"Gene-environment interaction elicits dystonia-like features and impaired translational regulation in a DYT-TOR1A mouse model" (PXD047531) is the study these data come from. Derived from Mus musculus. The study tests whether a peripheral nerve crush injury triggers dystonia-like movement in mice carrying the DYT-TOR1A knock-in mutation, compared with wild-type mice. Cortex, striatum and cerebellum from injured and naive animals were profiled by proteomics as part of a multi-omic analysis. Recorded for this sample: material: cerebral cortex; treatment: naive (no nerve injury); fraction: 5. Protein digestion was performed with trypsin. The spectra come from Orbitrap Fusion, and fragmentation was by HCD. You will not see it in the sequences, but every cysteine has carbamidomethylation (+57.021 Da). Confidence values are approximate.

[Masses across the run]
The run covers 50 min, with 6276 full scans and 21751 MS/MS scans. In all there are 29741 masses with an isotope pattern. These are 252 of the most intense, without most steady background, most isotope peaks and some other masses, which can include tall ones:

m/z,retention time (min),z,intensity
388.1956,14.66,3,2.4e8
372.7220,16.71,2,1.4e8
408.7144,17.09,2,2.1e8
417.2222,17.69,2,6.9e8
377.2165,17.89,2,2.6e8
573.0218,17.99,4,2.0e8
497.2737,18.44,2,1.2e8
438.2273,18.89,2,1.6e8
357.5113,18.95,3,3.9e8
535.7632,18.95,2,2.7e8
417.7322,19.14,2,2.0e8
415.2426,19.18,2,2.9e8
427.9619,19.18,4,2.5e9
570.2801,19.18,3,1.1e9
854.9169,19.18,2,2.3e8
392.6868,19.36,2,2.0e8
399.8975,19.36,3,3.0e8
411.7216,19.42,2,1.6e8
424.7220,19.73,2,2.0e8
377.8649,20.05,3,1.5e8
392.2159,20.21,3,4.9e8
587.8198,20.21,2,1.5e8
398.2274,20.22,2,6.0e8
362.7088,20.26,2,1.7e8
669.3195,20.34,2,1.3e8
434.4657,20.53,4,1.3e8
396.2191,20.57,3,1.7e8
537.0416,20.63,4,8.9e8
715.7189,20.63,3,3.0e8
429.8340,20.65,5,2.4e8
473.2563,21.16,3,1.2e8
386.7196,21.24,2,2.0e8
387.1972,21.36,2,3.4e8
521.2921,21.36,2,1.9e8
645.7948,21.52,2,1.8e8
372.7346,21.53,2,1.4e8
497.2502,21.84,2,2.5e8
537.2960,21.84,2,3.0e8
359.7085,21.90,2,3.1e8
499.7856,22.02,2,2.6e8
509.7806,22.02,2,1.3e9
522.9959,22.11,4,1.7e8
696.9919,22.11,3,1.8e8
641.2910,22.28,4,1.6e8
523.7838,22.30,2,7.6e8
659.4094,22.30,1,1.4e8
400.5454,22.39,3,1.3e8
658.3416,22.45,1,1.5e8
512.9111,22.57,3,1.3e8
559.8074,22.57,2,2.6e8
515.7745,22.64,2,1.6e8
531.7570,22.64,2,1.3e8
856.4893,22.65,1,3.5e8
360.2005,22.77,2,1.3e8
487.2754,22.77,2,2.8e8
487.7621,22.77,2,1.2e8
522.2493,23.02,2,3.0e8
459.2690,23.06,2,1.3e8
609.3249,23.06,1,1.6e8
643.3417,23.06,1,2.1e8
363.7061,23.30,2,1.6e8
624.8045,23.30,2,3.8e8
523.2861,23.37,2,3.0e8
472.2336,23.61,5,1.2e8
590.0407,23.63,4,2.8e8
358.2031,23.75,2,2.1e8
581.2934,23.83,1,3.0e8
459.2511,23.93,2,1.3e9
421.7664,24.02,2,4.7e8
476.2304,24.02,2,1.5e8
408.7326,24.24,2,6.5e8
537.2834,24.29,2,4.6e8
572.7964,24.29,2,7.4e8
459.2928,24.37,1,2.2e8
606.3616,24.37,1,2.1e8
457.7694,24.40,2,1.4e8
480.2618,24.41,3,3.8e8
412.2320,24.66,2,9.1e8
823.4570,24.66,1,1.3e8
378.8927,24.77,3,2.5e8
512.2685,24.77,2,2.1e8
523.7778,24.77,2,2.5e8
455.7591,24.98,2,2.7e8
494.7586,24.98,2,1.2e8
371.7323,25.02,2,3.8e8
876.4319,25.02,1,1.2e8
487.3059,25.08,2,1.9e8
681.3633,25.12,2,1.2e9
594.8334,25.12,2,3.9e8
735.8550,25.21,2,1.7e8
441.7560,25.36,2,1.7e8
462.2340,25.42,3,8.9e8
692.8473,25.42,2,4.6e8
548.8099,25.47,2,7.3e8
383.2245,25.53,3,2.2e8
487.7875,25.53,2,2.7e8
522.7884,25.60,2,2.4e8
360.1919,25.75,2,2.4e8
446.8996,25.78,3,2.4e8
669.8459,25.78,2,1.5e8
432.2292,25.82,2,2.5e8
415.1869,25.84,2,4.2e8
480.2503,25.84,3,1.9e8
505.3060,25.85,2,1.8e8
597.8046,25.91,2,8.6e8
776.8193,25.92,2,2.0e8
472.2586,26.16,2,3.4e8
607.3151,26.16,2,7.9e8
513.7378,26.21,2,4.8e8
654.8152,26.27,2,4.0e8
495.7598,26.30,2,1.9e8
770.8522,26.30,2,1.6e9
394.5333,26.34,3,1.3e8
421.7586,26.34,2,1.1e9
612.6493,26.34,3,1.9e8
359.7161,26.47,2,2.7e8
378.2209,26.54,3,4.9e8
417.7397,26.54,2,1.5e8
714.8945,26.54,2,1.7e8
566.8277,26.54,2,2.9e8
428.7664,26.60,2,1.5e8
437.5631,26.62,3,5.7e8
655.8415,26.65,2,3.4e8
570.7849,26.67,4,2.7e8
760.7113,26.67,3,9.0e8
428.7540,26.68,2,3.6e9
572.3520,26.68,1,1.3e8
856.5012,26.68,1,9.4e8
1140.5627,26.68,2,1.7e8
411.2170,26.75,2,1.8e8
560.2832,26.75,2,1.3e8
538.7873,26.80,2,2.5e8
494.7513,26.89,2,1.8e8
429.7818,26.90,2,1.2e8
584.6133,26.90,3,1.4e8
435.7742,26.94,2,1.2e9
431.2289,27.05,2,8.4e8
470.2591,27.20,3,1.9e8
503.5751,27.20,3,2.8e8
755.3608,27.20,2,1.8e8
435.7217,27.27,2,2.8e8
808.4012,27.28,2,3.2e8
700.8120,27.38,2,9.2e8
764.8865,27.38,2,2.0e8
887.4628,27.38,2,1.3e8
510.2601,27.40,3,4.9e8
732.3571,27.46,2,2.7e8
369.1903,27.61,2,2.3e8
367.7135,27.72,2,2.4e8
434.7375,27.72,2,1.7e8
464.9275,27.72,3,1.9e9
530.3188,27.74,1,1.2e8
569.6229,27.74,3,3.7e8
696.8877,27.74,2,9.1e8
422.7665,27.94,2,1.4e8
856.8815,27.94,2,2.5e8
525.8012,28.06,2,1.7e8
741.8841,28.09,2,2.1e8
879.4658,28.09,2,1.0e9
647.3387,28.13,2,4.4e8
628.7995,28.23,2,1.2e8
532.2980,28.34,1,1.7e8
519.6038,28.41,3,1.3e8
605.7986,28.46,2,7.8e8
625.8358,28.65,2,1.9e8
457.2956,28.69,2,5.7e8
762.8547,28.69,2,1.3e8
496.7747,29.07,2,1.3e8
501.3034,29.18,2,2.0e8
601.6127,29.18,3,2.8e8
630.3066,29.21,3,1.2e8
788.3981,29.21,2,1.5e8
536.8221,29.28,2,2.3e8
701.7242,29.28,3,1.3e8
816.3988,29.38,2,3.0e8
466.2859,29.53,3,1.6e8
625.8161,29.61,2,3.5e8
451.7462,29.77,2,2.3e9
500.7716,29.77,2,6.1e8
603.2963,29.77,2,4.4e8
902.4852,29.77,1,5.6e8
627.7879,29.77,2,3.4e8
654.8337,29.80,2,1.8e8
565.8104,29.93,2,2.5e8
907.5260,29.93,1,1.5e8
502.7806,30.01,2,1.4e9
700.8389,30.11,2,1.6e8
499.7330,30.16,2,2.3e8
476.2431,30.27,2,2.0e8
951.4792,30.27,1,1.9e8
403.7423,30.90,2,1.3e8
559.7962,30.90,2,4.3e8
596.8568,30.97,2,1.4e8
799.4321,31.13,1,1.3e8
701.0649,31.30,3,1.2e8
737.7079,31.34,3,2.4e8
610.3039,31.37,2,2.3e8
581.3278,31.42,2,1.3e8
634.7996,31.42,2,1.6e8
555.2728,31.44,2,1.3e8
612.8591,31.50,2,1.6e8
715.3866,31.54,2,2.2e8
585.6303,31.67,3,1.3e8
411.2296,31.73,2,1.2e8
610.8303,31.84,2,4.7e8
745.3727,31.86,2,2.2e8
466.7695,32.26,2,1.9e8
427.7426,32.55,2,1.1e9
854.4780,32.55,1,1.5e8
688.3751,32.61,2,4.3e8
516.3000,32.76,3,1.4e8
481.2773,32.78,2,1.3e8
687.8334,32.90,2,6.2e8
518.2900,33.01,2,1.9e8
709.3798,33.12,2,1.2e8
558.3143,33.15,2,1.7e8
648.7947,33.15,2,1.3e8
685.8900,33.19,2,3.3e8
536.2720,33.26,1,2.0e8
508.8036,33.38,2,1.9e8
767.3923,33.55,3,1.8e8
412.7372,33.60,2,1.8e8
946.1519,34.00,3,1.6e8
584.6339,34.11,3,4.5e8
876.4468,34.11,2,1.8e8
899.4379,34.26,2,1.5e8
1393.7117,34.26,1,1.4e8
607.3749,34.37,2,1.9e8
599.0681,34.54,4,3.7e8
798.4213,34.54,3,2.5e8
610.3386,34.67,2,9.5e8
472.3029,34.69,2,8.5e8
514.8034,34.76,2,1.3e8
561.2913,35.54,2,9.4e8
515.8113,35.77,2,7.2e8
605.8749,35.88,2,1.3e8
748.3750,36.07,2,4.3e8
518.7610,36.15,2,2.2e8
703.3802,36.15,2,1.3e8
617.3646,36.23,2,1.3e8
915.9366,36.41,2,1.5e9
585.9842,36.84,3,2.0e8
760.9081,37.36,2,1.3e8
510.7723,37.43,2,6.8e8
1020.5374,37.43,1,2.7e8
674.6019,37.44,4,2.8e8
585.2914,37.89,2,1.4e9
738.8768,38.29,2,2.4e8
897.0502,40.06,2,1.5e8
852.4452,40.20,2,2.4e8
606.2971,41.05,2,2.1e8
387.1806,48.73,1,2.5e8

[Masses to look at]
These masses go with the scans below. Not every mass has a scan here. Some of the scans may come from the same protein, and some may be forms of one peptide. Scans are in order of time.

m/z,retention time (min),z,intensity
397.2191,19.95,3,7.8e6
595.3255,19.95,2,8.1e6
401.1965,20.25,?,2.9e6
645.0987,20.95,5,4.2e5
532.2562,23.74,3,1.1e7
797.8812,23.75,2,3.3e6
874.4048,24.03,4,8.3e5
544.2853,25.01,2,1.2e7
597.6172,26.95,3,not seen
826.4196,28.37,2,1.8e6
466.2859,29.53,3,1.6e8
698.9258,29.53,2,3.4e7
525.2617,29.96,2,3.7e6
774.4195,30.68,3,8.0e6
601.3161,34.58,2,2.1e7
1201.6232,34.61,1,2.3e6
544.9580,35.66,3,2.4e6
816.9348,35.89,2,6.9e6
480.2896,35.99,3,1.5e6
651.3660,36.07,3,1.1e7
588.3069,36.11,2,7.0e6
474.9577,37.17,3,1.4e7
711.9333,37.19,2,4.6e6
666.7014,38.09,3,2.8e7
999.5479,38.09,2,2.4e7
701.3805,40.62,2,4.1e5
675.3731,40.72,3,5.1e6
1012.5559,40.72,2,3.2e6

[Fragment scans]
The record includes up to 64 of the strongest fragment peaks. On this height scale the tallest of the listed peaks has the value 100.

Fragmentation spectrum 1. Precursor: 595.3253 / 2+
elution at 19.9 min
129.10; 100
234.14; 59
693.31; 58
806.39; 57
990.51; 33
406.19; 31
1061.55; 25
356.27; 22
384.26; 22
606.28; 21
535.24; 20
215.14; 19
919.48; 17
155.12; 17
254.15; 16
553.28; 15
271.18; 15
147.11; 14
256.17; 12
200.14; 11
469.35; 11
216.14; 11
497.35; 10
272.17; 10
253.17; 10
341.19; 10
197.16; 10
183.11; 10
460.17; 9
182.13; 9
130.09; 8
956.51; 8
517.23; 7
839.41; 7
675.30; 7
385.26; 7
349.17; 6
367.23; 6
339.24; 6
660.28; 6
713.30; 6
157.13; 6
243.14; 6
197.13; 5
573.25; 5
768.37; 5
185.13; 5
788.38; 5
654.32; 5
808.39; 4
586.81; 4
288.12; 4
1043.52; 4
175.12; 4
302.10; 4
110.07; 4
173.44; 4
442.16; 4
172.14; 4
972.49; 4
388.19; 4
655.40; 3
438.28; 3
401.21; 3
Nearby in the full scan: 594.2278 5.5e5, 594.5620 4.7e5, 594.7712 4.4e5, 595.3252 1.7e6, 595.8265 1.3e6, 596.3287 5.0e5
Peak annotations: 147.11 is y1 +K, 234.14 is y2 +S, 349.17 is y3 +D, 406.19 is y4 +G, 535.24 is y5 +E, 606.28 is y6 +A, 693.31 is y7 +S, 806.39 is y8 +I, 919.48 is y9 +I, 990.51 is y10 +A, 1061.55 is y11 +A, 200.14 is b2 +KA, 271.18 is b3 +A, 384.26 is b4 +I, 497.35 is b5 +I, 956.51 is b10, 129.10 is y1-H2O, 130.09 is y1-NH3, 216.14 is y2-H2O, 388.19 is y4-H2O, 517.23 is y5-H2O, 675.30 is y7-H2O, 788.38 is y8-H2O, 182.13 is b2-H2O, 183.11 is b2-NH3, 253.17 is b3-H2O, 254.15 is b3-NH3, 367.23 is b4-NH3, 172.14 is a2, 356.27 is a4, 469.35 is a5, 586.81 is p-NH3++, 157.13 is int AI-CO, 185.13 is int AI, 256.17 is int AAI, 288.12 is int SAE, 302.10 is int EGD, 401.21 is int ISAE
Proposed peptides:
* KAAIISAEGDSK (secure, 99%)

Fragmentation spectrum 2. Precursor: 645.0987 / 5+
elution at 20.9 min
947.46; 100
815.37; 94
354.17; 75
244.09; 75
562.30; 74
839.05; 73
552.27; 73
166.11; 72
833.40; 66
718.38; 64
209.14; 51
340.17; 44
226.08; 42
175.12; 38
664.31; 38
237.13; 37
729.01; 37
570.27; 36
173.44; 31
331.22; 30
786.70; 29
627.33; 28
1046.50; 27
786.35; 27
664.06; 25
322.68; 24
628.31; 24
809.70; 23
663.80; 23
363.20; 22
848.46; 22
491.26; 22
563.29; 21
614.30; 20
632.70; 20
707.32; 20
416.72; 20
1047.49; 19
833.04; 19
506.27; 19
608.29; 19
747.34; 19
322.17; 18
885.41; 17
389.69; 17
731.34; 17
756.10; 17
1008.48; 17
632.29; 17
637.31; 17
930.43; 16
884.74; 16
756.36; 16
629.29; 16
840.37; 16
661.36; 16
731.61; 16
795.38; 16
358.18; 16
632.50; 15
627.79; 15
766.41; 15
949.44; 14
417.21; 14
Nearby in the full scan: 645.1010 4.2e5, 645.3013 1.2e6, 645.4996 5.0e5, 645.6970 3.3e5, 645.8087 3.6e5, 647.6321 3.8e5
Peak annotations: 175.12 is y1 +R, 331.22 is y2 +R, 166.11 is y2++, 322.68 is y5++ +PTD, 416.72 is y7++ +ST, 552.27 is y10++ +AAE, 729.01 is y20+++, 786.35 is y22+++ +GD, 815.37 is y23+++ +S, 839.05 is y24+++ +A, 884.74 is y25+++ +H, 237.13 is b2 +HV, 570.27 is b5 +M[Oxidation]SV, 707.32 is b6 +H, 354.17 is b6++, 389.69 is b7++ +A, 627.33 is y5-NH3, 506.27 is b5-CH4SO, 209.14 is a2, 244.09 is int GDA
Proposed peptides:
* HVM[Oxidation]SVHASGDASHTARDEVDAAESTPTDRR (probable, 90%)

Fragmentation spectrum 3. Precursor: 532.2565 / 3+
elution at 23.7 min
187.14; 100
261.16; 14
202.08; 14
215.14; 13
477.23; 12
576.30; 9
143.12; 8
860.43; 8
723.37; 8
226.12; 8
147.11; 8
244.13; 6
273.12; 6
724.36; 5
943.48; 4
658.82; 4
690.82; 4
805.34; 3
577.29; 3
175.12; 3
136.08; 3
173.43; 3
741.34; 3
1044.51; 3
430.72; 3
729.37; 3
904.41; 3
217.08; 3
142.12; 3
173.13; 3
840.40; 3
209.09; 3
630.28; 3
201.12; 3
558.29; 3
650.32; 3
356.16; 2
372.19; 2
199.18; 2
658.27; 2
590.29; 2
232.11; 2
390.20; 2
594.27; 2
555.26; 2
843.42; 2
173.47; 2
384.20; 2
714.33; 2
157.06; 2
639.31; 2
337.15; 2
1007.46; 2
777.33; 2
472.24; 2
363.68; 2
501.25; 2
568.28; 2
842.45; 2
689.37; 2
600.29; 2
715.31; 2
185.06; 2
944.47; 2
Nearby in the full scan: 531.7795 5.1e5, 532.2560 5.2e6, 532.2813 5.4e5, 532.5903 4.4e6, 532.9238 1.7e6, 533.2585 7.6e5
Peak annotations: 147.11 is y1 +K, 261.16 is y2 +N, 390.20 is y3 +E, 477.23 is y4 +S, 576.30 is y5 +V, 723.37 is y6 +F, 860.43 is y7 +H, 430.72 is y7++, 1007.46 is y8 +M[Oxidation], 590.29 is y10++ +AT, 690.82 is y12++ +SN, 215.14 is b2 +TL, 244.13 is y2-NH3, 372.19 is y3-H2O, 558.29 is y5-H2O, 1044.51 is y9-CH4SO, 658.82 is y12-CH4SO++, 594.27 is b11-H2O++, 187.14 is a2, 173.13 is int LS-CO, 201.12 is int LS, 202.08 is int SN, 217.08 is int SE, 273.12 is int SNA, 384.20 is int HFV
Proposed peptides:
* TLSNATM[Oxidation]HFVSENK (secure, 99%)

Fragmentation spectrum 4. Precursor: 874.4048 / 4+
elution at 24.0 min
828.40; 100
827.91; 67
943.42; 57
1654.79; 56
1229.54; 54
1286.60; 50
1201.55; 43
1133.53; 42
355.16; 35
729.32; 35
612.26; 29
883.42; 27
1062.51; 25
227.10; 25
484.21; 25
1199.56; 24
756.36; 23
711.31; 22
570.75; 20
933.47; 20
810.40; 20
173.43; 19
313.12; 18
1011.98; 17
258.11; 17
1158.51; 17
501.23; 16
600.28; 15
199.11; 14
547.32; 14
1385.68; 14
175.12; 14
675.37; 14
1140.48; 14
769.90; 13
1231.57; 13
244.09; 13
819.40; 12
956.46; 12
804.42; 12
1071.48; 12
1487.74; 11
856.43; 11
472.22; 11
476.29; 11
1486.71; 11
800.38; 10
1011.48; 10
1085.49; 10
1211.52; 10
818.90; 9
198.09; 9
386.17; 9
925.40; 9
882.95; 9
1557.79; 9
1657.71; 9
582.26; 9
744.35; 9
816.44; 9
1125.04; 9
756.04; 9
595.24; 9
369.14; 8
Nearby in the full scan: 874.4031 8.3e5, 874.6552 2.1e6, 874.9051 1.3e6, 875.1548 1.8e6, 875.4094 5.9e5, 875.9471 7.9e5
Peak annotations: 175.12 is y1 +R, 476.29 is y4 +STI, 547.32 is y5 +A, 675.37 is y6 +Q, 804.42 is y7 +E, 933.47 is y8 +E, 1062.51 is y9 +E, 1199.56 is y10 +H, 1286.60 is y11 +S, 1385.68 is y12 +V, 1486.71 is y13 +T, 1654.79 is y15 +PA, 827.91 is y15++, 956.46 is y17++ +EQ, 1133.53 is y20++ +PEQ, 756.04 is y20+++, 258.11 is b2 +EQ, 600.28 is b5 +RGE, 729.32 is b6 +E, 828.40 is b7 +V, 943.42 is b8 +D, 472.22 is b8++, 1071.48 is b9 +Q, 1158.51 is b10 +S, 1229.54 is b11 +A, 818.90 is y15-H2O++, 819.40 is y15-NH3++, 883.42 is y16-NH3++, 1011.48 is y18-H2O++, 1011.98 is y18-NH3++, 1125.04 is y20-NH3++, 582.26 is b5-H2O, 711.31 is b6-H2O, 925.40 is b8-H2O, 1140.48 is b10-H2O, 570.75 is b10-H2O++, 1211.52 is b11-H2O, 1201.55 is a11, 199.11 is int PE-CO, 227.10 is int PE, 244.09 is int DQ, 355.16 is int PEQ, 386.17 is int QEQ, 484.21 is int PEQE, 612.26 is int PEQEQ
Proposed peptides:
* EQRGEEVDQSAPEQEQPATVSHEEEQASTIR (secure, 99%)

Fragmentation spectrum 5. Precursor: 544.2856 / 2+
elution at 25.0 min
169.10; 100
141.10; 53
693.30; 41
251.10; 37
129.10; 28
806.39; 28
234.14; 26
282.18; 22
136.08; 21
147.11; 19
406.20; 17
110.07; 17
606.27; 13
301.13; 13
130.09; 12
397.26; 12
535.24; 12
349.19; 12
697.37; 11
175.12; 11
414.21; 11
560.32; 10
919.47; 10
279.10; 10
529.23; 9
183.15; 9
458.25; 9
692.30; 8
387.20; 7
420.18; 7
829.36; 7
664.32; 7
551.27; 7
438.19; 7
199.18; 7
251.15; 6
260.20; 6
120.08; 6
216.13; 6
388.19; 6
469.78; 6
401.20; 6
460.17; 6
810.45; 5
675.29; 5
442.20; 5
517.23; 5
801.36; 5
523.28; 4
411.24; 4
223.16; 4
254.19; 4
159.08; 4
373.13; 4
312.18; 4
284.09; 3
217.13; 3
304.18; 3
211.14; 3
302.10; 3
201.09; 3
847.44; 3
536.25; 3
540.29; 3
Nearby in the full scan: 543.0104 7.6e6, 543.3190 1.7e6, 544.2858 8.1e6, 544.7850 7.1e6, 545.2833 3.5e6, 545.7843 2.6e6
Relative to scan 1, this peptide measures about 102.08 Da lighter. Recurring here: that scan's y1, y2, y4, y5, y6, y7, y8 and y9. Moved by the same mass: that scan's b3 to 169.10 (b2 here), b4 to 282.18 (b3 here).
Peak annotations: 147.11 is y1 +K, 234.14 is y2 +S, 406.20 is y4 +GD, 535.24 is y5 +E, 606.27 is y6 +A, 693.30 is y7 +S, 806.39 is y8 +I, 919.47 is y9 +I, 169.10 is b2 +[Delta:H(2)C(2)]-AA, 282.18 is b3 +I, 129.10 is y1-H2O, 130.09 is y1-NH3, 216.13 is y2-H2O, 517.23 is y5-H2O, 675.29 is y7-H2O, 141.10 is a2, 254.19 is a3, 159.08 is int SA, 201.09 is int AE, 373.13 is int AEGD
Proposed peptides:
* [Delta:H(2)C(2)]-AAIISAEGDSK (probable, 85%)

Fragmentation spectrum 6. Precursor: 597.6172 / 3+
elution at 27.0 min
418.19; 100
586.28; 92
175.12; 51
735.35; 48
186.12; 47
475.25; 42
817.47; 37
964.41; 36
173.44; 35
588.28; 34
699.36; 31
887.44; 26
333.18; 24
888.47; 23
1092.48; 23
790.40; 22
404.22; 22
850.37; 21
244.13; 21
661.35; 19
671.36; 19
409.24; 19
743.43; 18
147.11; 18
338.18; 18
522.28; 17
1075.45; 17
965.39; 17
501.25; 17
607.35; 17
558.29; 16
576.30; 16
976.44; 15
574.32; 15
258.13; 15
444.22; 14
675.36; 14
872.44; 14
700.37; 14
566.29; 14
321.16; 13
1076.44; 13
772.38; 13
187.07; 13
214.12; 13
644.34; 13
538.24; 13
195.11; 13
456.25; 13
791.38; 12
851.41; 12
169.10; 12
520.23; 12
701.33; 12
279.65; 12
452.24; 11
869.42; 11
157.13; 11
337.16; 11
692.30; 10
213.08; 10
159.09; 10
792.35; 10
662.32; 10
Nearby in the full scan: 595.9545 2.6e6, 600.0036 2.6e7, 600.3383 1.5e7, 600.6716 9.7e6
Peak annotations: 175.12 is y1 +R, 338.18 is y2 +Y, 501.25 is y3 +Y, 588.28 is y4 +S, 735.35 is y5 +F, 850.37 is y6 +D, 964.41 is y7 +N, 1092.48 is y8 +Q, 418.19 is b3 +M[Oxidation]RN, 258.13 is b4++ +P, 586.28 is b5 +A, 699.36 is b6 +I, 321.16 is y2-NH3, 1075.45 is y8-NH3, 522.28 is b5-CH4SO, 520.23 is b9-NH3++, 671.36 is a6
Proposed peptides:
* M[Oxidation]RNPAIQNDFSYYR (secure, 99%)

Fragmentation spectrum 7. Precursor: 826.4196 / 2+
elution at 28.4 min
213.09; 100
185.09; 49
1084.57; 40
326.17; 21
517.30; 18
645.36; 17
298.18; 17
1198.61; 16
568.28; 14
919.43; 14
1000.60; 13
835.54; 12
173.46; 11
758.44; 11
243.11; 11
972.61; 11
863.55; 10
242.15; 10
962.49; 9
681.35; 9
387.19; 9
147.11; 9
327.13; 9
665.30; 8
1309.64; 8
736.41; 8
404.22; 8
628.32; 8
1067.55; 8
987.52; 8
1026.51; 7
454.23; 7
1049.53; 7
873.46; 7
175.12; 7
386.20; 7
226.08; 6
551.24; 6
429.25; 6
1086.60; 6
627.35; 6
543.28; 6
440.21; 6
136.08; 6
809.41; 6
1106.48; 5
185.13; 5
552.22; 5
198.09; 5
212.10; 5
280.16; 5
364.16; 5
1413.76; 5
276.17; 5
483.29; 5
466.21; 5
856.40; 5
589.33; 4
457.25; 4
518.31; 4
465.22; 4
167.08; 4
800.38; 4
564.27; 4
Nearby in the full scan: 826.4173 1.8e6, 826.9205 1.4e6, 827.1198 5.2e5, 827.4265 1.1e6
Peak annotations: 147.11 is y1 +K, 404.22 is y3 +QE, 517.30 is y4 +L, 645.36 is y5 +Q, 758.44 is y6 +I, 873.46 is y7 +D, 987.52 is y8 +N, 1084.57 is y9 +P, 1198.61 is y10 +N, 213.09 is b2 +[Delta:H(2)C(2)]-DA, 326.17 is b3 +I, 454.23 is b4 +Q, 568.28 is b5 +N, 386.20 is y3-H2O, 387.19 is y3-NH3, 627.35 is y5-H2O, 628.32 is y5-NH3, 1067.55 is y9-NH3, 1309.64 is y11-NH3, 551.24 is b5-NH3, 185.09 is a2, 298.18 is a3, 242.15 is int IQ, 243.11 is int QN, 327.13 is int PND, 440.21 is int PNDI
Proposed peptides:
* [Delta:H(2)C(2)]-DAIQNPNDIQLQEK (probable, 85%)

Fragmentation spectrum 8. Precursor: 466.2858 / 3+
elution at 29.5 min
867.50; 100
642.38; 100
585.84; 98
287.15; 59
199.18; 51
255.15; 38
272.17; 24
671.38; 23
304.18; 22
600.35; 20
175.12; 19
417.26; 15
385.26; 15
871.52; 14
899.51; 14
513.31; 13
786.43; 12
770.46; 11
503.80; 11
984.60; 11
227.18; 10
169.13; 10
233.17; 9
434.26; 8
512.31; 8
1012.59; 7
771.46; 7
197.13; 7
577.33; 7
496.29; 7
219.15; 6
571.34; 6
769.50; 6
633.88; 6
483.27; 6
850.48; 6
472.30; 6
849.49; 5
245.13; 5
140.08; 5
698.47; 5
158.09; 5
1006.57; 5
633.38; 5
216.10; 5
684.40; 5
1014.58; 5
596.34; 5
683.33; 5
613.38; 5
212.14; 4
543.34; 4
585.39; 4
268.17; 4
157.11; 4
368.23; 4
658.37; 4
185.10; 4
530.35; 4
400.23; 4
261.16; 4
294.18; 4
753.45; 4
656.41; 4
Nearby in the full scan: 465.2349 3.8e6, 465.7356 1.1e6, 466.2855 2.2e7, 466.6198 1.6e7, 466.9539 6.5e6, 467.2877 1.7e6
Peak annotations: 175.12 is y1 +R, 272.17 is y2 +P, 385.26 is y3 +L, 513.31 is y4 +Q, 600.35 is y5 +S, 671.38 is y6 +A, 867.50 is y8 +PV, 434.26 is y8++, 512.31 is y9++ +R, 585.84 is y10++ +F, 642.38 is y11++ +L, 227.18 is b2 +IL, 530.35 is b4 +FR, 1012.59 is b9, 157.11 is y1-H2O, 158.09 is y1-NH3, 255.15 is y2-NH3, 368.23 is y3-NH3, 496.29 is y4-NH3, 849.49 is y8-H2O, 850.48 is y8-NH3, 1006.57 is y9-NH3, 503.80 is y9-NH3++, 577.33 is y10-NH3++, 633.38 is y11-H2O++, 199.18 is a2, 984.60 is a9, 169.13 is int PV-CO, 197.13 is int PV, 216.10 is int SQ, 233.17 is int LF-CO, 261.16 is int LF, 268.17 is int PVA, 304.18 is int FR, 417.26 is int LFR, 596.34 is int PVASQL, 633.88 is y11-H2O++ isotope
Proposed peptides:
* ILFRPVASQLPR (secure, 99%)

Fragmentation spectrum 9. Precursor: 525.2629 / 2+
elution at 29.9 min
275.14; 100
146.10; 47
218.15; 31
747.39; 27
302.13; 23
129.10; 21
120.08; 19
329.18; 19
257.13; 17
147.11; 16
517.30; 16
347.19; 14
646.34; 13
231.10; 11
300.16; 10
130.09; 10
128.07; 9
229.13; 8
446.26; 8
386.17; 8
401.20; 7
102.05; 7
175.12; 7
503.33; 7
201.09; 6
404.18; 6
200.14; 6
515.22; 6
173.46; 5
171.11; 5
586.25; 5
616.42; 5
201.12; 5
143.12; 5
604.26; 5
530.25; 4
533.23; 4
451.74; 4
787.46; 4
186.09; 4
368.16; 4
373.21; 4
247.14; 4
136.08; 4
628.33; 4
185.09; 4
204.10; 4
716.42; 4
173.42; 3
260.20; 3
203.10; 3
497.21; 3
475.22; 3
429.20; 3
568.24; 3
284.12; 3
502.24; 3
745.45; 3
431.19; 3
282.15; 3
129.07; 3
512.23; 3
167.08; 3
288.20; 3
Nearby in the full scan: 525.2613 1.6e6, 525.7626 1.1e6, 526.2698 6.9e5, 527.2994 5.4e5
Peak annotations: 147.11 is y1 +K, 218.15 is y2 +A, 347.19 is y3 +E, 446.26 is y4 +V, 517.30 is y5 +A, 646.34 is y6 +E, 747.39 is y7 +T, 404.18 is b3 +[Delta:H(2)C(2)]-EFT, 604.26 is b5 +EA, 129.10 is y1-H2O, 130.09 is y1-NH3, 200.14 is y2-H2O, 201.12 is y2-NH3, 329.18 is y3-H2O, 628.33 is y6-H2O, 386.17 is b3-H2O, 515.22 is b4-H2O, 586.25 is b5-H2O, 128.07 is a1, 275.14 is a2, 143.12 is int AV-CO, 171.11 is int AV, 201.09 is int EA, 203.10 is int TE-CO, 231.10 is int TE, 282.15 is int EAV-H2O, 284.12 is int TEA-H2O, 300.16 is int EAV, 302.13 is int TEA, 401.20 is int TEAV, 429.20 is int EAVE, 102.05 is Imm-E, 120.08 is Imm-F
Proposed peptides:
* [Delta:H(2)C(2)]-EFTEAVEAK (probable, 90%)

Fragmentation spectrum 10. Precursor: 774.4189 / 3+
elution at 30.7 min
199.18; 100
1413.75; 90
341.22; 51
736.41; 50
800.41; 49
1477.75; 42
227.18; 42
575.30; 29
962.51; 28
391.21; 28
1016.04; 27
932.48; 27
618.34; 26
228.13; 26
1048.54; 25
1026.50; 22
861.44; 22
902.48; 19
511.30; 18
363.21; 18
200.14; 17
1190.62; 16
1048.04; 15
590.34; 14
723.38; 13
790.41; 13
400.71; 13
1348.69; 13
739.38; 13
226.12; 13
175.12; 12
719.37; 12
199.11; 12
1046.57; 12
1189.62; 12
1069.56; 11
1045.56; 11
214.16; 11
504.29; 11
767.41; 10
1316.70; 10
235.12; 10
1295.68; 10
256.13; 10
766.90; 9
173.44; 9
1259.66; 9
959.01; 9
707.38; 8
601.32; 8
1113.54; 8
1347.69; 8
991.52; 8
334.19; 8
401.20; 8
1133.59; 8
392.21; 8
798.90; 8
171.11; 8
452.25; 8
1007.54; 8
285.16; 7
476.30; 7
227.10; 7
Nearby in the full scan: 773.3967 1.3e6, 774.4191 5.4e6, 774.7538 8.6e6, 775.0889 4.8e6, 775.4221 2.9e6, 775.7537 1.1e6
Peak annotations: 175.12 is y1 +R, 575.30 is y5, 800.41 is y7 +PQ, 400.71 is y7++, 1026.50 is y9 +PE, 1113.54 is y10 +S, 1477.75 is y14, 739.38 is y14++, 1048.04 is y20++, 227.18 is b2 +II, 341.22 is b3 +N, 511.30 is y5-CH4SO, 736.41 is y7-CH4SO, 962.51 is y9-CH4SO, 1316.70 is y13-CH4SO, 1413.75 is y14-CH4SO, 707.38 is y14-CH4SO++, 798.90 is y15-H2O++, 1016.04 is y20-CH4SO++, 199.18 is a2, 285.16 is int NLG, 334.19 is int PVH, 391.21 is int GPVH, 452.25 is int PGPLS, 1048.54 is y20++ isotope
Proposed peptides:
* IINLGPVHPGPLSPEPQPM[Oxidation]GVR (probable, 90%)
Looks chimeric with: TPGTGSLAAAVETASGR [z=2] - 199.11 is b2, 256.13 is b3, 719.37 is y7, 790.41 is y8, 861.44 is y9, 932.48 is y10, 1189.62 is y13, 1347.69 is y15

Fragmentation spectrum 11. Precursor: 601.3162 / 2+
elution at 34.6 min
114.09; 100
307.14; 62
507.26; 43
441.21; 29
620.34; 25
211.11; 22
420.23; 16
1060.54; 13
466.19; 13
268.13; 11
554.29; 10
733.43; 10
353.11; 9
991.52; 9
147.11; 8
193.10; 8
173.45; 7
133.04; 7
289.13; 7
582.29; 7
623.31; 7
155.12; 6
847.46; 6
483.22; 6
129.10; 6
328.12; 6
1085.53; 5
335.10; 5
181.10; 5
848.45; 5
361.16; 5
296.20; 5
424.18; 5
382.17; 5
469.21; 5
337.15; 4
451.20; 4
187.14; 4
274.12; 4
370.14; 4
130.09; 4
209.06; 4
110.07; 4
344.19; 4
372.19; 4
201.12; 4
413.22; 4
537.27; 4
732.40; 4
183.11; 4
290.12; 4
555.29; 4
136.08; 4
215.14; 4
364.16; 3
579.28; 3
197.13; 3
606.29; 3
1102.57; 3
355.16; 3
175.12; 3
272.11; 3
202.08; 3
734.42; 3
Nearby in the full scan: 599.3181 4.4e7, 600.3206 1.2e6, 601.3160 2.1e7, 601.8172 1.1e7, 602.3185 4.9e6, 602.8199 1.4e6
Peak annotations: 147.11 is y1 +K, 307.14 is y2 +C, 507.26 is y4 +LS, 620.34 is y5 +L, 991.52 is y8 +KEN, 211.11 is b2 +[Gln->pyro-Glu]-QV, 582.29 is b5 +KEN, 129.10 is y1-H2O, 130.09 is y1-NH3, 289.13 is y2-H2O, 290.12 is y2-NH3, 193.10 is b2-H2O, 183.11 is a2, 554.29 is a5, 361.16 is int LSC, 372.19 is int KEN, 133.04 is Imm-C(cam)
Proposed peptides:
* [Gln->pyro-Glu]-QVKENLLSCK (probable, 85%)
* [Gln->pyro-Glu]-QVKENLSLCK (outside chance, 10%)
The order of two neighbouring residues is in doubt.

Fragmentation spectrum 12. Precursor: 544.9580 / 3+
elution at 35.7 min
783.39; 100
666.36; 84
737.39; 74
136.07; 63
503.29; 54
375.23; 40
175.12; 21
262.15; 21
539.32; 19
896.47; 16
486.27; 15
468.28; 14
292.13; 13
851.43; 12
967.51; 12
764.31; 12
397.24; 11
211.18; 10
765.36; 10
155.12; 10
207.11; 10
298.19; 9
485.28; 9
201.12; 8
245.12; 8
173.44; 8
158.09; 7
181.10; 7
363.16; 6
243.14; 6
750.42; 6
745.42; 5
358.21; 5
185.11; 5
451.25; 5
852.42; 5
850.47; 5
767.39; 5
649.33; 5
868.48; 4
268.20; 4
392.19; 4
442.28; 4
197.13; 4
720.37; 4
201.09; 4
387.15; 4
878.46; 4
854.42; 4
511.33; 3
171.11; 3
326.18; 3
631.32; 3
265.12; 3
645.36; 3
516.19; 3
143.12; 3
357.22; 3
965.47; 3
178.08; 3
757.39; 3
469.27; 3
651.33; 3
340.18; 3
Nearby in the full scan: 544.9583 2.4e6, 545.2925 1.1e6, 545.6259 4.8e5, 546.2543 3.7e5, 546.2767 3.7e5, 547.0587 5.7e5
Peak annotations: 175.12 is y1 +R, 262.15 is y2 +S, 375.23 is y3 +L, 503.29 is y4 +Q, 666.36 is y5 +Y, 737.39 is y6 +A, 850.47 is y7 +I, 155.12 is b1 +[Delta:H(2)C(2)]-K, 268.20 is b2 +L, 397.24 is b3 +E, 468.28 is b4 +A, 539.32 is b5 +A, 783.39 is b7 +ED, 392.19 is b7++, 896.47 is b8 +I, 967.51 is b9 +A, 158.09 is y1-NH3, 245.12 is y2-NH3, 357.22 is y3-H2O, 358.21 is y3-NH3, 485.28 is y4-H2O, 486.27 is y4-NH3, 243.14 is y4-H2O++, 649.33 is y5-NH3, 720.37 is y6-NH3, 451.25 is b4-NH3, 651.33 is b6-NH3, 878.46 is b8-H2O, 511.33 is a5, 868.48 is a8, 201.09 is int EA, 201.12 is int LS, 292.13 is int YQ, 363.16 is int AYQ, 387.15 is int AAED, 136.07 is Imm-Y
Proposed peptides:
* [Delta:H(2)C(2)]-KLEAAEDIAYQLSR (probable, 90%)

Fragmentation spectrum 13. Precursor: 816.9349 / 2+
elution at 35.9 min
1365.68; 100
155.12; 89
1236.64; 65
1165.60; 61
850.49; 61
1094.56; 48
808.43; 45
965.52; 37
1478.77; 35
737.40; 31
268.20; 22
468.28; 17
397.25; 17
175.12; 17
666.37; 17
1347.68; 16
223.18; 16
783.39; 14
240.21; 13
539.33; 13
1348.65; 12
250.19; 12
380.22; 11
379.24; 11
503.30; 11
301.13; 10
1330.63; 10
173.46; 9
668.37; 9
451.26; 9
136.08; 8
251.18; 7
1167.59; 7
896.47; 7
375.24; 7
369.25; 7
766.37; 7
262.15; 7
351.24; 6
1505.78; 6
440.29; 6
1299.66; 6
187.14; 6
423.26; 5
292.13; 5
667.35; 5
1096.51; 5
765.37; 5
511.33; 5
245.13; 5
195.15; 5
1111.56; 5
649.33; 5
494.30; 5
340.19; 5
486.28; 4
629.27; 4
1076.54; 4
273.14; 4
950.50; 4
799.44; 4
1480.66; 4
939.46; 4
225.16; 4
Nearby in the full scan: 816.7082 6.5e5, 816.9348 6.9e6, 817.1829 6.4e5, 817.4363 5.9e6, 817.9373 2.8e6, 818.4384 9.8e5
The same neutral mass as scan 12, at another charge and at about the same time. Recurring here: scan 12's b8, y1, y2, y3, y4, y5, y6 and y7.
Peak annotations: 175.12 is y1 +R, 262.15 is y2 +S, 375.24 is y3 +L, 503.30 is y4 +Q, 666.37 is y5 +Y, 737.40 is y6 +A, 850.49 is y7 +I, 965.52 is y8 +D, 1094.56 is y9 +E, 1165.60 is y10 +A, 1236.64 is y11 +A, 1365.68 is y12 +E, 1478.77 is y13 +L, 155.12 is b1 +[Delta:H(2)C(2)]-K, 268.20 is b2 +L, 397.25 is b3 +E, 468.28 is b4 +A, 539.33 is b5 +A, 668.37 is b6 +E, 783.39 is b7 +D, 896.47 is b8 +I, 245.13 is y2-NH3, 486.28 is y4-NH3, 649.33 is y5-NH3, 1076.54 is y9-H2O, 1347.68 is y12-H2O, 1348.65 is y12-NH3, 250.19 is b2-H2O, 251.18 is b2-NH3, 379.24 is b3-H2O, 380.22 is b3-NH3, 451.26 is b4-NH3, 765.37 is b7-H2O, 766.37 is b7-NH3, 950.50 is b9-NH3, 240.21 is a2, 369.25 is a3, 440.29 is a4, 511.33 is a5, 808.43 is p-NH3++, 292.13 is int YQ, 136.08 is Imm-Y
Proposed peptides:
* [Delta:H(2)C(2)]-KLEAAEDIAYQLSR (probable, 90%)

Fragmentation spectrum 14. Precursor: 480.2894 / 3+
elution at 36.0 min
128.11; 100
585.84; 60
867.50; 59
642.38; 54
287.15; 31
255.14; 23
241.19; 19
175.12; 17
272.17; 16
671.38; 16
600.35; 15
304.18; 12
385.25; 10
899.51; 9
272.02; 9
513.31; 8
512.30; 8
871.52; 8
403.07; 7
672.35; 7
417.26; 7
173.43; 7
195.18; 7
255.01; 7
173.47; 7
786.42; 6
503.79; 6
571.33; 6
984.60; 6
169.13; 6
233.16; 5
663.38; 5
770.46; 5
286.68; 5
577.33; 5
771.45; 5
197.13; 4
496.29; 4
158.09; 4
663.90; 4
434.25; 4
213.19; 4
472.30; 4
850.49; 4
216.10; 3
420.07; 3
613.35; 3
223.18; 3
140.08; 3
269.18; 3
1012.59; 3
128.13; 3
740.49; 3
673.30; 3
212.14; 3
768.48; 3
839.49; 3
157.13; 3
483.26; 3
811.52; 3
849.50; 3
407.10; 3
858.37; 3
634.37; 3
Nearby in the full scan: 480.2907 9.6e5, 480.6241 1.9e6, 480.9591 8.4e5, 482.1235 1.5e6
Relative to scan 8, this peptide measures about 42.01 Da heavier. The peaks in common include scan 8's y4, y5, y6, y8, y8++, y9++, y10++ and y11++. Shifted by that mass: that scan's b2 to 269.18.
Peak annotations: 175.12 is y1 +R, 272.17 is y2 +P, 385.25 is y3 +L, 513.31 is y4 +Q, 600.35 is y5 +S, 671.38 is y6 +A, 770.46 is y7 +V, 867.50 is y8 +P, 434.25 is y8++, 512.30 is y9++ +R, 585.84 is y10++ +F, 642.38 is y11++ +L, 269.18 is b2 +[Acetyl]-IL, 286.68 is b4++ +FR, 768.48 is b6 +PV, 158.09 is y1-NH3, 255.14 is y2-NH3, 496.29 is y4-NH3, 849.50 is y8-H2O, 850.49 is y8-NH3, 503.79 is y9-NH3++, 577.33 is y10-NH3++, 128.11 is a1, 241.19 is a2, 169.13 is int PV-CO, 197.13 is int PV, 216.10 is int SQ, 304.18 is int FR, 417.26 is int LFR
Proposed peptides:
* [Acetyl]-ILFRPVASQLPR (probable, 90%)

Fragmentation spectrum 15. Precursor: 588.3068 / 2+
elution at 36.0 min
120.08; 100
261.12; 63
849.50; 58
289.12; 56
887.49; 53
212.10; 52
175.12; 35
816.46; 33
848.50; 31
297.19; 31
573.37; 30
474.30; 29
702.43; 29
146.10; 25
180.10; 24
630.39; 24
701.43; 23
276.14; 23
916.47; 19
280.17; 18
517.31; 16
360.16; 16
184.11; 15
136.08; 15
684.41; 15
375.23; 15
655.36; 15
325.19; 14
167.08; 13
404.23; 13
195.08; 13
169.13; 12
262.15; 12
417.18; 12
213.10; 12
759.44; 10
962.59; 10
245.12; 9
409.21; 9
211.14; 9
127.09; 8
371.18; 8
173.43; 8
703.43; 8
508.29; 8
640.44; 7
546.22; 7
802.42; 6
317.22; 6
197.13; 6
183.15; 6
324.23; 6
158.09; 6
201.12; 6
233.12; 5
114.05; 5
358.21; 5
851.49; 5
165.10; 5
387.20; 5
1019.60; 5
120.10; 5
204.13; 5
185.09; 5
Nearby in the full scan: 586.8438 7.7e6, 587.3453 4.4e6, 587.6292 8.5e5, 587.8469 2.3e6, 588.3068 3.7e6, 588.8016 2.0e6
Peak annotations: 175.12 is y1 +R, 404.23 is y3 +TQ, 517.31 is y4 +I, 630.39 is y5 +L, 759.44 is y6 +E, 816.46 is y7 +G, 887.49 is y8 +A, 289.12 is b2 +[Delta:H(2)C(2)]-FD, 360.16 is b3 +A, 417.18 is b4 +G, 546.22 is b5 +E, 158.09 is y1-NH3, 387.20 is y3-NH3, 146.10 is a1, 261.12 is a2, 120.08 is Imm-F
Proposed peptides:
* [Delta:H(2)C(2)]-FDAGELITQR (probable, 85%)

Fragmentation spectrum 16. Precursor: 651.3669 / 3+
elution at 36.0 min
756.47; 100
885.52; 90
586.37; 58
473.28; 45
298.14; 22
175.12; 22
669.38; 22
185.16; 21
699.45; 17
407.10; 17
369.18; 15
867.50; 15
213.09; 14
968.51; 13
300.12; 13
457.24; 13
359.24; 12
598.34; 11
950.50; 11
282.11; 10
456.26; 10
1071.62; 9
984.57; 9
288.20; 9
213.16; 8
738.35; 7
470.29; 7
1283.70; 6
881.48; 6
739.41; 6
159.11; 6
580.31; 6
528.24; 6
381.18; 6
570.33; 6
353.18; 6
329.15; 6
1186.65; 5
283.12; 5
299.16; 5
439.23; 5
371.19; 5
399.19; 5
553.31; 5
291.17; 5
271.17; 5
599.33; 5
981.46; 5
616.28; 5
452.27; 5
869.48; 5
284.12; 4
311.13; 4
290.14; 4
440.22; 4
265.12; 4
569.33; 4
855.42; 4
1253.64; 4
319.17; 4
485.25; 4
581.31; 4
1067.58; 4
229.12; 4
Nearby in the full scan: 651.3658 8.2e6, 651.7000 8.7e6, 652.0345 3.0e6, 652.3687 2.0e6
Peak annotations: 175.12 is y1 +R, 288.20 is y2 +L, 359.24 is y3 +A, 473.28 is y4 +N, 586.37 is y5 +L, 699.45 is y6 +L, 756.47 is y7 +G, 885.52 is y8 +E, 984.57 is y9 +V, 1071.62 is y10 +S, 1186.65 is y11 +D, 1283.70 is y12 +P, 213.16 is b2 +VL, 470.29 is b4 +KE, 669.38 is b6 +QA, 881.48 is b8 +PD, 968.51 is b9 +S, 1067.58 is b10 +V, 1253.64 is b12 +EG, 271.17 is y2-NH3, 456.26 is y4-NH3, 867.50 is y8-H2O, 291.17 is b5-NH3++, 950.50 is b9-H2O, 185.16 is a2, 213.09 is int PD, 229.12 is int VE, 282.11 is int PDS-H2O, 284.12 is int APD, 300.12 is int PDS, 311.13 is int EQA-H2O, 329.15 is int EQA, 457.24 is int KEQA
Proposed peptides:
* VLKEQAPDSVEGLLNALR (secure, 99%)

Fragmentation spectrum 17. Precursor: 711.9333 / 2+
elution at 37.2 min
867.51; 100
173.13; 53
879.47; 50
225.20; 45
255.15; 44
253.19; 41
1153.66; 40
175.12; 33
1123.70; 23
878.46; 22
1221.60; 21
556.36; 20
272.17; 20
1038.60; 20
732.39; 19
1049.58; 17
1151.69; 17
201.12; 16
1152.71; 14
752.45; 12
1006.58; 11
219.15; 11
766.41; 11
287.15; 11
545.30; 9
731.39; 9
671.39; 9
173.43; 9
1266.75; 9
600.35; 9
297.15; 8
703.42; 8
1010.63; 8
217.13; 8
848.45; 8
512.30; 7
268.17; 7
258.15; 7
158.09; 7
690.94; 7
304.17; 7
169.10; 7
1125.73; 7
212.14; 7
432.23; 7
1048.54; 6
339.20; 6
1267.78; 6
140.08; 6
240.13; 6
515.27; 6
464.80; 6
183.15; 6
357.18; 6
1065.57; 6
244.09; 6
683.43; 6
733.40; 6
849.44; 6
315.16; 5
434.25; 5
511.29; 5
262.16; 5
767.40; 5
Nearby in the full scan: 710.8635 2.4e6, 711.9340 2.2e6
Compared with scan 8, the neutral mass is about 26.02 Da heavier. Recurring here: scan 8's y1, y2, y5, y6, y8 and y8++. Moved by the same mass: scan 8's b2 to 253.19, b4 to 556.36, b9 to 1038.60.
Peak annotations: 175.12 is y1 +R, 272.17 is y2 +P, 600.35 is y5 +SQL, 671.39 is y6 +A, 867.51 is y8 +PV, 434.25 is y8++, 253.19 is b2 +[Delta:H(2)C(2)]-IL, 556.36 is b4 +FR, 1038.60 is b9, 1151.69 is b10 +L, 158.09 is y1-NH3, 255.15 is y2-NH3, 752.45 is y7-H2O, 1006.58 is y9-NH3, 1153.66 is y10-NH3, 1266.75 is y11-NH3, 511.29 is b9-NH3++, 225.20 is a2, 1123.70 is a10, 703.42 is p-NH3++, 268.17 is int PVA, 339.20 is int QLP
Proposed peptides:
* [Delta:H(2)C(2)]-ILFRPVASQLPR (probable, 85%)

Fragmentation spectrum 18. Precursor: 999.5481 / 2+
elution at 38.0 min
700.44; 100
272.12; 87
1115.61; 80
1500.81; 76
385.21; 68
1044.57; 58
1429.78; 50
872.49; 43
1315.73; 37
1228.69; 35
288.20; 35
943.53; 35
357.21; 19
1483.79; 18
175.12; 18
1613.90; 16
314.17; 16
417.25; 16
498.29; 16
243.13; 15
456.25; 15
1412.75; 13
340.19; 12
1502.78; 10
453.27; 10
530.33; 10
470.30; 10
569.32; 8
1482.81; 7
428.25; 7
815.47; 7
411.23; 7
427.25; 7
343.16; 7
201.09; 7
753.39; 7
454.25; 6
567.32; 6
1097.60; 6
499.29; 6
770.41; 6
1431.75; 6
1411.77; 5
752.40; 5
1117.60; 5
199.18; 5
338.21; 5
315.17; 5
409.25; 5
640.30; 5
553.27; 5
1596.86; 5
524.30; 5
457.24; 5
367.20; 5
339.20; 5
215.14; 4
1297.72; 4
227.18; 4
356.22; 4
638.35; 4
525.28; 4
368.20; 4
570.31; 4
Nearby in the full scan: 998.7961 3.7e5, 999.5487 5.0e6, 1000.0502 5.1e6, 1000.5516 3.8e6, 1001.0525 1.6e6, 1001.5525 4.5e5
Peak annotations: 175.12 is y1 +R, 288.20 is y2 +L, 417.25 is y3 +E, 530.33 is y4 +I, 700.44 is y6 +GL, 815.47 is y7 +D, 872.49 is y8 +G, 943.53 is y9 +A, 1044.57 is y10 +T, 1115.61 is y11 +A, 1228.69 is y12 +L, 1315.73 is y13 +S, 1429.78 is y14 +N, 1500.81 is y15 +A, 1613.90 is y16 +I, 272.12 is b3 +AAE, 385.21 is b4 +L, 498.29 is b5 +I, 569.32 is b6 +A, 770.41 is b8 +NS, 1097.60 is y11-H2O, 1297.72 is y13-H2O, 1411.77 is y14-H2O, 1412.75 is y14-NH3, 1482.81 is y15-H2O, 1483.79 is y15-NH3, 1596.86 is y16-NH3, 367.20 is b4-H2O, 752.40 is b8-H2O, 753.39 is b8-NH3, 357.21 is a4, 470.30 is a5, 199.18 is int LI-CO, 201.09 is int AE, 215.14 is int EL-CO, 227.18 is int LI, 243.13 is int EL, 314.17 is int AEL, 315.17 is int NSL, 338.21 is int ELI-H2O, 343.16 is int GDGL, 356.22 is int ELI, 427.25 is int AELI
Proposed peptides:
* AAELIANSLATAGDGLIELR (secure, 99%)

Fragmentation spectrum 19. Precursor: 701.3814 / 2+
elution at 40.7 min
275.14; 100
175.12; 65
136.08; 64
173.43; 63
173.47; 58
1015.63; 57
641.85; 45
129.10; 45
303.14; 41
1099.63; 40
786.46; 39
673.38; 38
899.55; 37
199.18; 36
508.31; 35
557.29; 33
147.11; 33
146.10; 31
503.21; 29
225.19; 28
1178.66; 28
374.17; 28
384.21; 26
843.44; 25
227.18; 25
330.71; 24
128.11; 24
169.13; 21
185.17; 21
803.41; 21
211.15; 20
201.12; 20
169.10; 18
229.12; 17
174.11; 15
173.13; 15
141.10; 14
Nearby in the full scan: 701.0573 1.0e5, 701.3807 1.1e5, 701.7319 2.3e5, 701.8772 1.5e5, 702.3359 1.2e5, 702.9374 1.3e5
Peak annotations: 175.12 is y1 +R, 673.38 is y5, 786.46 is y6 +L, 899.55 is y7 +I, 1099.63 is y9 +AE, 303.14 is b2 +[Delta:H(2)C(2)]-EF, 374.17 is b3 +A, 503.21 is b4 +E, 275.14 is a2
Proposed peptides:
* [Delta:H(2)C(2)]-EFAEILHFTLR (probable, 85%)

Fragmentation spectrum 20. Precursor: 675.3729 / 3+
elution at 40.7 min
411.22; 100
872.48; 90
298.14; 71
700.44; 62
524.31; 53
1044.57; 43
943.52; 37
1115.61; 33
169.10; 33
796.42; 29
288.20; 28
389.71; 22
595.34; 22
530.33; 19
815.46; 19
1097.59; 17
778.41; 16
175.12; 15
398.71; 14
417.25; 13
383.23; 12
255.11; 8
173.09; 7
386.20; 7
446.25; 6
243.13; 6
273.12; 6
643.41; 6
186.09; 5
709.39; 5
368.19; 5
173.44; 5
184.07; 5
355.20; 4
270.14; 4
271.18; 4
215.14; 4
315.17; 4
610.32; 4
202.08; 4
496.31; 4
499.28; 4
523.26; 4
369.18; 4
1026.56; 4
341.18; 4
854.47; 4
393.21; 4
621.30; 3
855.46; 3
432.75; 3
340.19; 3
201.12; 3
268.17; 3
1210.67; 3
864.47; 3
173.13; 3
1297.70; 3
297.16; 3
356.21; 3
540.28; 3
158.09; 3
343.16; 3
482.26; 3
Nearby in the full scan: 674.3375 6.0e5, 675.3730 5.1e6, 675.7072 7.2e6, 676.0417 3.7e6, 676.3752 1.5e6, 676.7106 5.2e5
Compared with scan 18, the neutral mass is about 26.02 Da heavier. Shared peaks include scan 18's y3, y4, y6, y7, y8, y9, y10 and y11. Shifted by that mass: that scan's b3 to 298.14, b4 to 411.22, b5 to 524.31, b6 to 595.34, b8 to 796.42.
Peak annotations: 175.12 is y1 +R, 288.20 is y2 +L, 417.25 is y3 +E, 530.33 is y4 +I, 643.41 is y5 +L, 700.44 is y6 +G, 815.46 is y7 +D, 872.48 is y8 +G, 943.52 is y9 +A, 1044.57 is y10 +T, 1115.61 is y11 +A, 169.10 is b2 +[Delta:H(2)C(2)]-AA, 298.14 is b3 +E, 411.22 is b4 +L, 524.31 is b5 +I, 595.34 is b6 +A, 709.39 is b7 +N, 796.42 is b8 +S, 158.09 is y1-NH3, 271.18 is y2-NH3, 854.47 is y8-H2O, 855.46 is y8-NH3, 1026.56 is y10-H2O, 1097.59 is y11-H2O, 1210.67 is y12-H2O, 393.21 is b4-H2O, 778.41 is b8-H2O, 270.14 is a3, 383.23 is a4, 173.09 is int AT, 173.13 is int SL-CO, 184.07 is int NS-H2O, 186.09 is int AN, 201.12 is int SL, 202.08 is int NS, 215.14 is int EL-CO, 243.13 is int EL, 255.11 is int ANS-H2O, 273.12 is int ANS, 297.16 is int NSL-H2O, 315.17 is int NSL, 343.16 is int GDGL, 386.20 is int IANS
Proposed peptides:
* [Delta:H(2)C(2)]-AAELIANSLATAGDGLIELR (probable, 90%)

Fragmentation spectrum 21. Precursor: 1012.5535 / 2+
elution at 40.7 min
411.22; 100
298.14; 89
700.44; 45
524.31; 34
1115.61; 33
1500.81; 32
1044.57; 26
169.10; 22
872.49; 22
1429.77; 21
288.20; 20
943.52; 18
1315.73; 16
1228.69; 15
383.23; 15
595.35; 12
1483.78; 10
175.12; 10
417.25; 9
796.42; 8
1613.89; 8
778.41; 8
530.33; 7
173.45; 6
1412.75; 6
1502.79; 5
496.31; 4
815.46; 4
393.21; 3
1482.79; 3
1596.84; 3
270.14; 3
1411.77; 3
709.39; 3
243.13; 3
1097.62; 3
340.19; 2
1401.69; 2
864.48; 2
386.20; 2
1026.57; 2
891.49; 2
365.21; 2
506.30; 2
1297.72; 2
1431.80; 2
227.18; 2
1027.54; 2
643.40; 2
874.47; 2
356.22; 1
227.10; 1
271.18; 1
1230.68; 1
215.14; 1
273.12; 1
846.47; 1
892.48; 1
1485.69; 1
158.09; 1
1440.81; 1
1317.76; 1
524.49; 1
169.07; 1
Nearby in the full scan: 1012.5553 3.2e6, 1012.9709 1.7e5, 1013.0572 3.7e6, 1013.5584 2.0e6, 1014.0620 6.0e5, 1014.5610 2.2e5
Same neutral mass as scan 20, in a different charge state and at about the same time. Shared peaks include scan 20's y3, y4, y6, y7, y8, y9, y10 and y11.
Peak annotations: 175.12 is y1 +R, 288.20 is y2 +L, 417.25 is y3 +E, 530.33 is y4 +I, 700.44 is y6 +GL, 815.46 is y7 +D, 872.49 is y8 +G, 943.52 is y9 +A, 1044.57 is y10 +T, 1115.61 is y11 +A, 1228.69 is y12 +L, 1315.73 is y13 +S, 1429.77 is y14 +N, 1500.81 is y15 +A, 1613.89 is y16 +I, 169.10 is b2 +[Delta:H(2)C(2)]-AA, 298.14 is b3 +E, 411.22 is b4 +L, 524.31 is b5 +I, 595.35 is b6 +A, 709.39 is b7 +N, 796.42 is b8 +S, 158.09 is y1-NH3, 271.18 is y2-NH3, 1026.57 is y10-H2O, 1027.54 is y10-NH3, 1297.72 is y13-H2O, 1411.77 is y14-H2O, 1412.75 is y14-NH3, 1482.79 is y15-H2O, 1483.78 is y15-NH3, 393.21 is b4-H2O, 506.30 is b5-H2O, 778.41 is b8-H2O, 891.49 is b9-H2O, 892.48 is b9-NH3, 270.14 is a3, 383.23 is a4, 496.31 is a5, 215.14 is int EL-CO, 227.18 is int LI, 243.13 is int EL, 273.12 is int ANS, 356.22 is int ELI, 386.20 is int IANS
Proposed peptides:
* [Delta:H(2)C(2)]-AAELIANSLATAGDGLIELR (probable, 85%)

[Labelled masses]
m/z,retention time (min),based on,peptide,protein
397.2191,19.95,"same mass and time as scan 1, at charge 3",KAAIISAEGDSK,Phb1
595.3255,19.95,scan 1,KAAIISAEGDSK,Phb1
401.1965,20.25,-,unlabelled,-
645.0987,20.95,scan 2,HVM[Oxidation]SVHASGDASHTARDEVDAAESTPTDRR,Epb41l3
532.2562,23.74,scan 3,TLSNATM[Oxidation]HFVSENK,Cyria
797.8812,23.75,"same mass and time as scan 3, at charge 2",TLSNATM[Oxidation]HFVSENK,Cyria
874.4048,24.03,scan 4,EQRGEEVDQSAPEQEQPATVSHEEEQASTIR,Epb41l3
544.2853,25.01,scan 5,[Delta:H(2)C(2)]-AAIISAEGDSK,Phb1
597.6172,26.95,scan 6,M[Oxidation]RNPAIQNDFSYYR,Cyria
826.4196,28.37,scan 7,[Delta:H(2)C(2)]-DAIQNPNDIQLQEK,Cyria
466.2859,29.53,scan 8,ILFRPVASQLPR,Phb1
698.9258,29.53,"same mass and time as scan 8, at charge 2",ILFRPVASQLPR,Phb1
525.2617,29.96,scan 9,[Delta:H(2)C(2)]-EFTEAVEAK,Phb1
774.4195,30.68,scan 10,IINLGPVHPGPLSPEPQPM[Oxidation]GVR,Pip4p1
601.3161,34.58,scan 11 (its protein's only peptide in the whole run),[Gln->pyro-Glu]-QVKENLLSCK,Exoc4 (rests on one peptide)
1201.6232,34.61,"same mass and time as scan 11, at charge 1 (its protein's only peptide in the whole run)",[Gln->pyro-Glu]-QVKENLLSCK,Exoc4 (rests on one peptide)
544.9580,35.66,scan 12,[Delta:H(2)C(2)]-KLEAAEDIAYQLSR,Phb1
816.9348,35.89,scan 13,[Delta:H(2)C(2)]-KLEAAEDIAYQLSR,Phb1
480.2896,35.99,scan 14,[Acetyl]-ILFRPVASQLPR,Phb1
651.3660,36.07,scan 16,VLKEQAPDSVEGLLNALR,Cyria
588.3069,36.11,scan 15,[Delta:H(2)C(2)]-FDAGELITQR,Phb1
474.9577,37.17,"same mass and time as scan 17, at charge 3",[Delta:H(2)C(2)]-ILFRPVASQLPR,Phb1
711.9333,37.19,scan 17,[Delta:H(2)C(2)]-ILFRPVASQLPR,Phb1
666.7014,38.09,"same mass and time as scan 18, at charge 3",AAELIANSLATAGDGLIELR,Phb1
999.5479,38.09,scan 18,AAELIANSLATAGDGLIELR,Phb1
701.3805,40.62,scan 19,[Delta:H(2)C(2)]-EFAEILHFTLR,Cyria
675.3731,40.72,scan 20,[Delta:H(2)C(2)]-AAELIANSLATAGDGLIELR,Phb1
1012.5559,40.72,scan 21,[Delta:H(2)C(2)]-AAELIANSLATAGDGLIELR,Phb1

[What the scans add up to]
- Scans 1, 5, 8, 9, 12, 13, 14, 15, 17, 18, 20 and 21: 7 peptides of Prohibitin 1 (Phb1, P67778). These scans cover residues 94-105, 134-143, 178-186 and 208-253 of its 272 residues.
- Scans 2 and 4: 2 peptides of Band 4.1-like protein 3 (Epb41l3, Q9WV92). These scans cover residues 701-730 and 747-777 of its 929 residues.
- Scans 3, 6, 7, 16 and 19: 5 peptides of CYFIP-related Rac1 interactor A (Cyria, Q8BHZ0). These scans cover residues 64-77, 130-140, 146-159, 199-212 and 286-303 of its 323 residues.